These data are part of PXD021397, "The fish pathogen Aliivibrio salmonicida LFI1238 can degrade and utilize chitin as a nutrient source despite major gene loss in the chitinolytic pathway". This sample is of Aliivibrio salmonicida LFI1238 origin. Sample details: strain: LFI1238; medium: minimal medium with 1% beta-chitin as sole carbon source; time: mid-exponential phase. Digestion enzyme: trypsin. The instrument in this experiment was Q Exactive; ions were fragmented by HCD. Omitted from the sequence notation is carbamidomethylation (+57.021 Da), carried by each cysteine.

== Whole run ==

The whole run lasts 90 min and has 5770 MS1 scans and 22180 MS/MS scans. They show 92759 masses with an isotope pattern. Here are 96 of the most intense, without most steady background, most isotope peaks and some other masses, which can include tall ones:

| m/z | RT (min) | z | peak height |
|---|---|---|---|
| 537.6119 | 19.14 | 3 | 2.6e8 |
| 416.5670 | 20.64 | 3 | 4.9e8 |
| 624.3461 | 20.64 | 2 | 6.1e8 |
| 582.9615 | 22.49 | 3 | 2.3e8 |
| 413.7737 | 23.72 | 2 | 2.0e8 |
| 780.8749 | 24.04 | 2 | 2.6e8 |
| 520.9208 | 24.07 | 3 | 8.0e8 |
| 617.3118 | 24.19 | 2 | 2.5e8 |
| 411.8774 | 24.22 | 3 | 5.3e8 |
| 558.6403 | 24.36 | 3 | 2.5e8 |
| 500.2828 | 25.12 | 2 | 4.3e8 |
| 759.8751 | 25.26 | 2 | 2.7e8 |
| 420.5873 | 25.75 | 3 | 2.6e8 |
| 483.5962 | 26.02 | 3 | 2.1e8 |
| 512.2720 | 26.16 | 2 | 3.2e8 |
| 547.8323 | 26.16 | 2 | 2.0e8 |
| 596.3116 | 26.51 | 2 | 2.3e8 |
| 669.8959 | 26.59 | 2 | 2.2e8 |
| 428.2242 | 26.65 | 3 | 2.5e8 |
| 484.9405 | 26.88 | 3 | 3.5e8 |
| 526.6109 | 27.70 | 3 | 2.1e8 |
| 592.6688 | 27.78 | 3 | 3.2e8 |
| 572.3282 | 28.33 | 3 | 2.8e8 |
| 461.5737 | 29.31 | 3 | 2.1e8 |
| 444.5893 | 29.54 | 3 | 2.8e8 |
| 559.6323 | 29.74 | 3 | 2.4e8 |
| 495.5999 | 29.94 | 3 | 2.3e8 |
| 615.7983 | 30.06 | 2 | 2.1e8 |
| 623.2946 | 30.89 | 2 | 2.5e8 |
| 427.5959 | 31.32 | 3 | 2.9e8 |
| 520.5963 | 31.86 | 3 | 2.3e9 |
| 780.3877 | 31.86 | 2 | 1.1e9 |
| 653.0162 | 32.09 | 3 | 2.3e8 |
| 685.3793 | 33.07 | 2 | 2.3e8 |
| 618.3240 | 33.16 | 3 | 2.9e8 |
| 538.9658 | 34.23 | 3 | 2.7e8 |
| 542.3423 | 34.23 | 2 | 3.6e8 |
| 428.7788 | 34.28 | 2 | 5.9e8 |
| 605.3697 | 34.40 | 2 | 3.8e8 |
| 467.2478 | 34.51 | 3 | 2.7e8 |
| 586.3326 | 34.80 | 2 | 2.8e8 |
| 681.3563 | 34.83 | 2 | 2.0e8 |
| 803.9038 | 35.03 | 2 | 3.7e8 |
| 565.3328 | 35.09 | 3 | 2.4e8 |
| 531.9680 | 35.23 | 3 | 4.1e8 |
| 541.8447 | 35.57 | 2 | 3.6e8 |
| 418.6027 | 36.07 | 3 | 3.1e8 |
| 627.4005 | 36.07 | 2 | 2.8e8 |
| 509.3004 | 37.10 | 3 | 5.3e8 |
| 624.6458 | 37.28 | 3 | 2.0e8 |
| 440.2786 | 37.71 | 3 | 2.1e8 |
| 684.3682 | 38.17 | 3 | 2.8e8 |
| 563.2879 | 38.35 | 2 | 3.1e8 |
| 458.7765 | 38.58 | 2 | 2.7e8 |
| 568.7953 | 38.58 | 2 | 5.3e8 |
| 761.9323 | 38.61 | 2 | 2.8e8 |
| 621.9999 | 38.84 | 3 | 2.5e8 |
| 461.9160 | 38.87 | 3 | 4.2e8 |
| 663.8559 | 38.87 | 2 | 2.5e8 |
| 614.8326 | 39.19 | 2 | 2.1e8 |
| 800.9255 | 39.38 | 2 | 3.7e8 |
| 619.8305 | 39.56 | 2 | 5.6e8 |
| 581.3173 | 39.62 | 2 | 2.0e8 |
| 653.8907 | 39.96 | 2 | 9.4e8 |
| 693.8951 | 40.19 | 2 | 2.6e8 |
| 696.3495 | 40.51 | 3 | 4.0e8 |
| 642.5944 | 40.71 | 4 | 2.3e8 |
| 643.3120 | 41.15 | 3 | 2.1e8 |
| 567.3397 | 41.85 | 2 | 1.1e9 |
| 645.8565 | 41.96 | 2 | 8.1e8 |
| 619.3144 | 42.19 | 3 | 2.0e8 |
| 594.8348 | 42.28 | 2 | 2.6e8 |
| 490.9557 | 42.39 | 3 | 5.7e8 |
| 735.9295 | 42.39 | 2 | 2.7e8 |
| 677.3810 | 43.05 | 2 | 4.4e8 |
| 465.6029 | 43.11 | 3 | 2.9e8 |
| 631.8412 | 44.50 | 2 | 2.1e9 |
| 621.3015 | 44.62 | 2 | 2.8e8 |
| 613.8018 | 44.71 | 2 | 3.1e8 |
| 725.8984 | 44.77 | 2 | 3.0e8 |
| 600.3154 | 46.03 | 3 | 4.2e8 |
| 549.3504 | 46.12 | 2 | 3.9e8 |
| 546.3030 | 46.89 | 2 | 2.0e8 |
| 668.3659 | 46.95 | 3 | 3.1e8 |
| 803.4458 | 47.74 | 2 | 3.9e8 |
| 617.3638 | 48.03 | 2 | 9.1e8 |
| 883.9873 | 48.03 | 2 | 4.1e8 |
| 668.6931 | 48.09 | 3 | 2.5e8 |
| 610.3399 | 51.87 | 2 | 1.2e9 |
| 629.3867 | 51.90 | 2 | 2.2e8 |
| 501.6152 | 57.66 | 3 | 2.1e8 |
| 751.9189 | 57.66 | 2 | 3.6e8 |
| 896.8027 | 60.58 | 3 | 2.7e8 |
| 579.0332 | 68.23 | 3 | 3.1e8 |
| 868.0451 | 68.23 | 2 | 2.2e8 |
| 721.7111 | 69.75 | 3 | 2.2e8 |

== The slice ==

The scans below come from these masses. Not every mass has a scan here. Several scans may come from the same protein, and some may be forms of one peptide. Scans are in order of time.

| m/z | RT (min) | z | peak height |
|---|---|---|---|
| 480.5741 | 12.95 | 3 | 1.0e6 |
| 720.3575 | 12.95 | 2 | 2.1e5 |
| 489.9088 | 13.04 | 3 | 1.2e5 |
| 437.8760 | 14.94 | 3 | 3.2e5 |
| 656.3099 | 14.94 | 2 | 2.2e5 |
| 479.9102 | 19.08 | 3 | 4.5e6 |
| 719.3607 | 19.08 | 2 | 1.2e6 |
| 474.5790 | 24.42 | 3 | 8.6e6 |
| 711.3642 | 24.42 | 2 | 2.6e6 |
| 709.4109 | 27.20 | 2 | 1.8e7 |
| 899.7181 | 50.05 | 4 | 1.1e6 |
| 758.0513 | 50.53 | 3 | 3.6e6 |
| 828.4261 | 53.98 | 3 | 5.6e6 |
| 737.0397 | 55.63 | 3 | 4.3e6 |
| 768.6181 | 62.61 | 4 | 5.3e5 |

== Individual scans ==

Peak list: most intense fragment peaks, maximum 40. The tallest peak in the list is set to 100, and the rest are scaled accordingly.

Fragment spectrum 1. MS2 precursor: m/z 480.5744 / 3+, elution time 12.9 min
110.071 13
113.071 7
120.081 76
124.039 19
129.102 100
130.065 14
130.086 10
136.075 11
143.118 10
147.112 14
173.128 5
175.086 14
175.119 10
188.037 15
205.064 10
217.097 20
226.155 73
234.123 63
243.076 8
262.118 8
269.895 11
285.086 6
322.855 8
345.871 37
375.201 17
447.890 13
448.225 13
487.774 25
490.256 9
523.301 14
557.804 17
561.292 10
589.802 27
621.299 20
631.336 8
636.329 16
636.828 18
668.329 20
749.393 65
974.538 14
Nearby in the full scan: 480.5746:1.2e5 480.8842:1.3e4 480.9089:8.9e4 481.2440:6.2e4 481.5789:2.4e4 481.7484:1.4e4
Candidates:
#1 NFGM(ox)PKPEGYRK (0.99)
Peak annotations: y1-H2O = 129.10; F immonium = 120.08; int PK = 226.16; y6 = 749.39; a2 = 234.12; y10++ = 589.80; y8++ = 487.77; y10-CH4SO++ = 557.80; y6++ = 375.20; y1 = 147.11; y8 = 974.54; y4 = 523.30; Y immonium = 136.08; int GM(ox) = 205.06; y9++ = 561.29; y1-NH3 = 130.09; b2 = 262.12

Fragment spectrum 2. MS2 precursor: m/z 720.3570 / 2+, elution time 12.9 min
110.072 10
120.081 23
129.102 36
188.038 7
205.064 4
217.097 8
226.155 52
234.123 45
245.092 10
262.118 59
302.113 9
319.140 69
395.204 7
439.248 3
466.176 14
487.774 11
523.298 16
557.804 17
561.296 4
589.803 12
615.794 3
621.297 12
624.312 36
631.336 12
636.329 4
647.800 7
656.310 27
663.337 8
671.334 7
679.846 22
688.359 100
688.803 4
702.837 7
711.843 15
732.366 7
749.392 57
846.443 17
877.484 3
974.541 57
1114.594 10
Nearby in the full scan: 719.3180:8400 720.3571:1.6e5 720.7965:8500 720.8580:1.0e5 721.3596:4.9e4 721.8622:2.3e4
The same neutral mass as scan 1, at another charge and at about the same time. The peaks in common include that scan's b2, y4, y6, y8, y8++, y9++ and y10++.
Candidates:
#1 NFGM(ox)PKPEGYRK (0.99)
Peak annotations: precursor-CH4SO++ = 688.36; b3 = 319.14; b2 = 262.12; y6 = 749.39; y8 = 974.54; int PK = 226.16; a2 = 234.12; y1-H2O = 129.10; F immonium = 120.08; y10-CH4SO++ = 557.80; y4 = 523.30; precursor-NH3++ = 711.84; b4 = 466.18; y11-CH4SO++ = 631.34; y10++ = 589.80; y8++ = 487.77; y10-CH4SO = 1114.59; b2-NH3 = 245.09; b3-NH3 = 302.11; y11++ = 663.34; y6-NH3 = 732.37; y9++ = 561.30; int GM(ox) = 205.06; y7++ = 439.25; y7 = 877.48

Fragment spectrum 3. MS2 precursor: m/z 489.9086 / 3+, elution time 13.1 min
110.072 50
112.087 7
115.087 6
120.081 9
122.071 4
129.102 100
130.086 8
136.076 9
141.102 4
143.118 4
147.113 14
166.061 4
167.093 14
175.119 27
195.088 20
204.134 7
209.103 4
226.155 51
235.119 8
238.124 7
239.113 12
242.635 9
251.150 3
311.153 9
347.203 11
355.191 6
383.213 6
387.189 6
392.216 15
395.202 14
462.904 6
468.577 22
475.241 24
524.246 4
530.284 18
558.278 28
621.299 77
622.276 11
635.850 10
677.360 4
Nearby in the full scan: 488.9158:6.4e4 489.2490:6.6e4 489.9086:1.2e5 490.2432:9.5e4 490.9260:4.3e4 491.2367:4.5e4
Candidates:
#1 RNFGM(ox)PKPEGYR (0.99)
Peak annotations: y5 = 621.30; b5-CH4SO = 558.28; y1 = 175.12; b4 = 475.24; precursor-CH4SO+++ = 468.58; y3 = 395.20; b5 = 622.28; y5++ = 311.15; F immonium = 120.08; Y immonium = 136.08; b4++ = 238.12; R-NH3 immonium = 112.09; y4 = 524.25

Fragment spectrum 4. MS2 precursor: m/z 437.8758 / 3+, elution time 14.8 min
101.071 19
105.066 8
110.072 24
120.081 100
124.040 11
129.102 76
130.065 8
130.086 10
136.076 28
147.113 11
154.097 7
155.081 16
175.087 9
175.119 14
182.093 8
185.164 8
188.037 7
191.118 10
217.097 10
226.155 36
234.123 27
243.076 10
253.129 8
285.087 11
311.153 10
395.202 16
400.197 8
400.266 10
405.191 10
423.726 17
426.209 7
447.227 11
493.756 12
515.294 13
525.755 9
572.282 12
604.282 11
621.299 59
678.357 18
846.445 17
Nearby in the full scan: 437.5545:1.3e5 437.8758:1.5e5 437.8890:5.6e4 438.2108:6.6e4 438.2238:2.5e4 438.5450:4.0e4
Compared with scan 2, this peptide measures about 128.09 Da lighter. Shifted by that mass, divided by the ion's charge: that scan's y4 to 395.20 (y3 here), y6 to 621.30 (y5 here), y8 to 846.45 (y7 here), y8++ to 423.73 (y7++ here), y10++ to 525.76 (y9++ here).
Candidates:
#1 NFGM(ox)PKPEGYR (0.99)
Peak annotations: F immonium = 120.08; y5 = 621.30; int PK = 226.16; Y immonium = 136.08; a2 = 234.12; y7 = 846.45; y7++ = 423.73; y3 = 395.20; y1 = 175.12; y9-CH4SO++ = 493.76; y5++ = 311.15; y9++ = 525.76

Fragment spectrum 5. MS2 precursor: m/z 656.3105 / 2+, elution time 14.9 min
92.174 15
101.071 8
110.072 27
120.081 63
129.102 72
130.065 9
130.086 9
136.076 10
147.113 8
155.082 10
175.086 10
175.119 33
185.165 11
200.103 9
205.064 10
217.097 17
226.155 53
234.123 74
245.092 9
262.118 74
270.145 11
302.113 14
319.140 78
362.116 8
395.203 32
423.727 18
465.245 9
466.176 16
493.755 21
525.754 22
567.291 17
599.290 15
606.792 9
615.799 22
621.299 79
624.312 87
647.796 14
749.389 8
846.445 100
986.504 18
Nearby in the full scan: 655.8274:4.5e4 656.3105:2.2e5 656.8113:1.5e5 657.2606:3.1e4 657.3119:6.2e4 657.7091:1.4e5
The same neutral mass as scan 4, at another charge and at about the same time. The peaks in common include scan 4's y1, y3, y5, y7, y7++ and y9++.
Candidates:
#1 NFGM(ox)PKPEGYR (0.99)
Peak annotations: y7 = 846.45; precursor-CH4SO++ = 624.31; y5 = 621.30; b3 = 319.14; b2 = 262.12; a2 = 234.12; F immonium = 120.08; int PK = 226.16; y1 = 175.12; y3 = 395.20; y9++ = 525.75; y9-CH4SO++ = 493.76; y9-CH4SO = 986.50; y7++ = 423.73; y10-CH4SO++ = 567.29; b4 = 466.18; y10++ = 599.29; b3-NH3 = 302.11; precursor-NH3++ = 647.80; int GM(ox) = 205.06; Y immonium = 136.08; b2-NH3 = 245.09; y6 = 749.39

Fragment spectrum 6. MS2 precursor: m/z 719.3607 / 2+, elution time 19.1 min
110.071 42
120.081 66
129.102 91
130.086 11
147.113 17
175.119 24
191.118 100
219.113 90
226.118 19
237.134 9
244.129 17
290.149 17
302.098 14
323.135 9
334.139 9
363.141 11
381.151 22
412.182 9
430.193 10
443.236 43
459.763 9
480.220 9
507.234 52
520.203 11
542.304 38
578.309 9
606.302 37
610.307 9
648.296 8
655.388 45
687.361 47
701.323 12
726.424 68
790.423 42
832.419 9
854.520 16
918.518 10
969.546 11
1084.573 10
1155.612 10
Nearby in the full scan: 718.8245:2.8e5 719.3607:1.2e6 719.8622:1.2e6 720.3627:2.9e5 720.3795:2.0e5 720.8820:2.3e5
Candidates:
#1 AFADDKALVGGM(ox)AR (0.99)
Peak annotations: a2 = 191.12; b2 = 219.11; y8-CH4SO = 726.42; F immonium = 120.08; y5 = 507.23; precursor-CH4SO++ = 687.36; y7-CH4SO = 655.39; y5-CH4SO = 443.24; y8 = 790.42; y6-CH4SO = 542.30; y6 = 606.30; y1 = 175.12; int DK = 244.13; b3 = 290.15; y9-CH4SO = 854.52; int ADD = 302.10; b7-H2O = 701.32; y10-CH4SO = 969.55; b5 = 520.20; y12-CH4SO = 1155.61; y11-CH4SO = 1084.57; int ADDK = 430.19; y9 = 918.52; y12-CH4SO++ = 578.31; b8 = 832.42; int FAD = 334.14; y12++ = 610.31; y9++ = 459.76; b6 = 648.30

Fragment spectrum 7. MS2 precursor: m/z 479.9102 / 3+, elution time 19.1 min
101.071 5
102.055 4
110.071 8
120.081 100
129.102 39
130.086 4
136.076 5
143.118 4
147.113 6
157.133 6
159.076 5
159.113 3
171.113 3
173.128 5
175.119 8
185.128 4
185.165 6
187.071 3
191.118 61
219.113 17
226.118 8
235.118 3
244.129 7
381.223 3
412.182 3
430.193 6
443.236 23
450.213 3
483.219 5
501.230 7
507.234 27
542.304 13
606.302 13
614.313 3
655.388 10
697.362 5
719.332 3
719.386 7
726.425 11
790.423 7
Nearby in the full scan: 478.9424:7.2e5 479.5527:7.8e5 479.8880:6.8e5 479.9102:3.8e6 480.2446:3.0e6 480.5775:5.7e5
Same neutral mass as scan 6, in a different charge state and at about the same time. Recurring here: that scan's b2, y1, y5, y6 and y8.
Candidates:
#1 AFADDKALVGGM(ox)AR (0.99)
Peak annotations: F immonium = 120.08; a2 = 191.12; y5 = 507.23; y5-CH4SO = 443.24; b2 = 219.11; y6 = 606.30; y6-CH4SO = 542.30; y8-CH4SO = 726.43; y7-CH4SO = 655.39; y1 = 175.12; y7 = 719.39; y8 = 790.42; int DK = 244.13; int AL-CO = 157.13; int ADDK = 430.19; int AD-CO = 159.08; int AL = 185.13; y4 = 450.21; b7 = 719.33; int AD = 187.07

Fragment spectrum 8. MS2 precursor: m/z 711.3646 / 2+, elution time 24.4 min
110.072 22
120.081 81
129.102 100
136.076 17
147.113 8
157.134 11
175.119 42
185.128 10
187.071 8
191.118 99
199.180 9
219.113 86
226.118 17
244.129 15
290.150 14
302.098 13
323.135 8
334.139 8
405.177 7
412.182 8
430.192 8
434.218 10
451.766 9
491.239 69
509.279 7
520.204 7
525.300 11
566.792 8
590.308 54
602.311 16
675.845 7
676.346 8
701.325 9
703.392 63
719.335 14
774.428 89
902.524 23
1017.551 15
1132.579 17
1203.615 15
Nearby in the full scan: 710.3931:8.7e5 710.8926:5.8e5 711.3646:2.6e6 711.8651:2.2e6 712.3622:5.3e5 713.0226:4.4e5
Compared with scan 6, this peptide measures about 15.99 Da lighter. The peaks in common include scan 6's b2, b3, b5 and y1. Shifted by that mass, divided by the ion's charge: scan 6's y5 to 491.24, y6 to 590.31, y8 to 774.43, y9 to 902.52, y9++ to 451.77.
Candidates:
#1 AFADDKALVGGMAR (0.99)
Peak annotations: a2 = 191.12; y8 = 774.43; b2 = 219.11; F immonium = 120.08; y5 = 491.24; y7 = 703.39; y6 = 590.31; y1 = 175.12; y9 = 902.52; y11 = 1132.58; y12++ = 602.31; y10 = 1017.55; y12 = 1203.62; int DK = 244.13; b3 = 290.15; b7 = 719.34; int ADD = 302.10; int AL-CO = 157.13; y4 = 434.22; int AL = 185.13; y9++ = 451.77; b7-H2O = 701.33; int AD = 187.07; y13++ isotope = 676.35; int ADDK = 430.19; y11++ = 566.79; int FAD = 334.14; b4 = 405.18; b5 = 520.20; y10++ = 509.28; y13++ = 675.85

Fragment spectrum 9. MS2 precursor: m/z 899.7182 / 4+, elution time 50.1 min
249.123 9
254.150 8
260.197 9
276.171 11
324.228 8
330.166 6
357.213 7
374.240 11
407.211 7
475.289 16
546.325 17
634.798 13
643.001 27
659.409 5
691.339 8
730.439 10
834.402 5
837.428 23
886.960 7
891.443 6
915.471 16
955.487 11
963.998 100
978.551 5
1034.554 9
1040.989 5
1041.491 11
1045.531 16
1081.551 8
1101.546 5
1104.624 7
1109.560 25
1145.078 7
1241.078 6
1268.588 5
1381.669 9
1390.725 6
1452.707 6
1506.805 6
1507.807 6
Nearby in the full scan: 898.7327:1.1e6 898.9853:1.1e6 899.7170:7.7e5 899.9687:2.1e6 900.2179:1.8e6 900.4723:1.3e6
Candidates:
#1 FKMPIITFIDTAGAYPGVGAEERGQSEAIATNLK (0.90)
Peak annotations: y19++ = 964.00; y19+++ = 643.00; y22++ = 1109.56; y16++ = 837.43; y5 = 546.33; y20++ = 1045.53; y18++ = 915.47; y4 = 475.29; b2 = 276.17; y3 = 374.24; y19-NH3++ = 955.49; b6 = 730.44; y2 = 260.20; int TF = 249.12; b21-H2O++ = 1081.55; int PGV = 254.15; int PII = 324.23; y3-NH3 = 357.21; b3 = 407.21; y23++ = 1145.08; y17++ = 886.96; int IDT = 330.17; b14 isotope = 1507.81; b14 = 1506.81; y6 = 659.41; b8 = 978.55

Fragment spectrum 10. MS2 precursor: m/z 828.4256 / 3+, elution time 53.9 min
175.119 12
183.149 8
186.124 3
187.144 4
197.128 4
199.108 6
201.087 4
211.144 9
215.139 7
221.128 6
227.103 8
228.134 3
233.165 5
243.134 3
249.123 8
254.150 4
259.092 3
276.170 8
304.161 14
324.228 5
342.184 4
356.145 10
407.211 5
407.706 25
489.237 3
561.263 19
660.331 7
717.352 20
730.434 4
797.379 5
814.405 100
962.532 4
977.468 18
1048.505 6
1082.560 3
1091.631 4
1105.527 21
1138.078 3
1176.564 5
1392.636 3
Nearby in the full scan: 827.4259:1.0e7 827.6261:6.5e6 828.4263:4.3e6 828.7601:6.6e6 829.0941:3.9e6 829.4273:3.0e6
Against scan 9, this peptide measures about 1112.59 Da lighter. Recurring here: scan 9's b2, b3 and b6. Shifted by that mass, divided by the ion's charge: that scan's y19++ to 407.71 (y8++ here), y20++ to 489.24 (y9++ here).
Candidates:
#1 FKMPIITFIDTAGAYPGVGAEER (0.99)
Peak annotations: y8 = 814.41; y8++ = 407.71; y11 = 1105.53; y7 = 717.35; y5 = 561.26; y9 = 977.47; y2 = 304.16; y1 = 175.12; int PI = 211.14; int PI-CO = 183.15; b2 = 276.17; int TF = 249.12; int IT = 215.14; y6 = 660.33; y10 = 1048.51; int TF-CO = 221.13; y12 = 1176.56; int PII = 324.23; b3 = 407.21; y8-NH3 = 797.38; int AE = 201.09; int IT-CO = 187.14; int PGV = 254.15; int IT-H2O = 197.13; b9 = 1091.63; int MPI = 342.18; b6 = 730.43; int EE = 259.09; int VGA = 228.13; y14 = 1392.64; y9++ = 489.24

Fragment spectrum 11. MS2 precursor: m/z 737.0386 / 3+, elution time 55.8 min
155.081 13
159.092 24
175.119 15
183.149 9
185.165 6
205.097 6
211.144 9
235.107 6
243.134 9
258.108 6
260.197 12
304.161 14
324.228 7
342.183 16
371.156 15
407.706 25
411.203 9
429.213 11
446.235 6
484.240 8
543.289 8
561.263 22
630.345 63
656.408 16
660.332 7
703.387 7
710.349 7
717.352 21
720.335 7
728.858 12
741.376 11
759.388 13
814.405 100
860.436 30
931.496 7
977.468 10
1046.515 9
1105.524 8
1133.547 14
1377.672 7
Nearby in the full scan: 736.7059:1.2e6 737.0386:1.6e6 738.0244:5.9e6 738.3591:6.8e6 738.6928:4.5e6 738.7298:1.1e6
Candidates:
#1 MPIITFIDTAGAYPGVGAEER with an M+1 precursor (0.99)
Peak annotations: y8 = 814.41; y8++ = 407.71; y5 = 561.26; y7 = 717.35; b3 = 342.18; y1 = 175.12; y2 = 304.16; int PG = 155.08; y9 = 977.47; int PI = 211.14; int PI-CO = 183.15; y11 = 1105.52; y6 = 660.33; b8 = 931.50; int PII = 324.23; b6 = 703.39; int GAE = 258.11; int AY = 235.11

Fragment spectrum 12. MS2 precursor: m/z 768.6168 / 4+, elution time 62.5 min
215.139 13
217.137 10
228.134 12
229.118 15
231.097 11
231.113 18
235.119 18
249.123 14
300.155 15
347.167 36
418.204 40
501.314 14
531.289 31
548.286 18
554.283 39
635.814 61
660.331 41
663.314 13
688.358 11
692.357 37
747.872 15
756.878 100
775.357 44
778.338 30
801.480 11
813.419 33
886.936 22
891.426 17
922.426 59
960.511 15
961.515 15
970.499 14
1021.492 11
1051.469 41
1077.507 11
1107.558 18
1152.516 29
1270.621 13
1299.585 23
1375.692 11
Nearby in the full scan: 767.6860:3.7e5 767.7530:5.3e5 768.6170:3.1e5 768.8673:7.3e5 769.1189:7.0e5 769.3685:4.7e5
Candidates:
#1 HPERPYVLDYIELM(ox)FTEFDELAGDR (0.99)
Peak annotations: b12++ = 756.88; b10++ = 635.81; y8 = 922.43; y7 = 775.36; y6 = 660.33; y9 = 1051.47; y4 = 418.20; b9++ = 554.28; b11++ = 692.36; y3 = 347.17; b13++ = 813.42; y5 = 531.29; y10 = 1152.52; y11 = 1299.59; b14++ = 886.94; b2 = 235.12; b9 = 1107.56; int FT-H2O = 231.11; b12-H2O++ = 747.87; int LD = 229.12; b5-H2O++ = 300.16; int FT = 249.12; b10 = 1270.62; int TE = 231.10

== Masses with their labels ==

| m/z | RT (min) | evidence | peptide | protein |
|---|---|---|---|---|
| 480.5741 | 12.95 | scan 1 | NFGM(ox)PKPEGYRK | accA |
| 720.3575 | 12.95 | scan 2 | NFGM(ox)PKPEGYRK | accA |
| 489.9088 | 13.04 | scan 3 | RNFGM(ox)PKPEGYR | accA |
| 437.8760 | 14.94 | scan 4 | NFGM(ox)PKPEGYR | accA |
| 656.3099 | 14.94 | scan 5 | NFGM(ox)PKPEGYR | accA |
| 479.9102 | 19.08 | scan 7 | AFADDKALVGGM(ox)AR | accA |
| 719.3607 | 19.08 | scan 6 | AFADDKALVGGM(ox)AR | accA |
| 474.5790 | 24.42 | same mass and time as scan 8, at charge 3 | AFADDKALVGGMAR | accA |
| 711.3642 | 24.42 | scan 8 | AFADDKALVGGMAR | accA |
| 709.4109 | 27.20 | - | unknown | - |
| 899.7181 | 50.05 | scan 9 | FKMPIITFIDTAGAYPGVGAEERGQSEAIATNLK | accA |
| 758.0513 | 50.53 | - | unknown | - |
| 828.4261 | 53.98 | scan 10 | FKMPIITFIDTAGAYPGVGAEER | accA |
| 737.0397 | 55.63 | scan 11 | MPIITFIDTAGAYPGVGAEER with an M+1 precursor | accA |
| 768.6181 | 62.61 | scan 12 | HPERPYVLDYIELM(ox)FTEFDELAGDR | accA |

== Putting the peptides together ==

- Scans 1, 2, 3, 4, 5, 6, 7, 8, 9, 10, 11 and 12: 8 peptides of Acetyl-coenzyme A carboxylase carboxyl transferase subunit alpha (accA, B6EJW4). These scans cover residues 69-107, 130-142 and 153-186 of its 319 residues.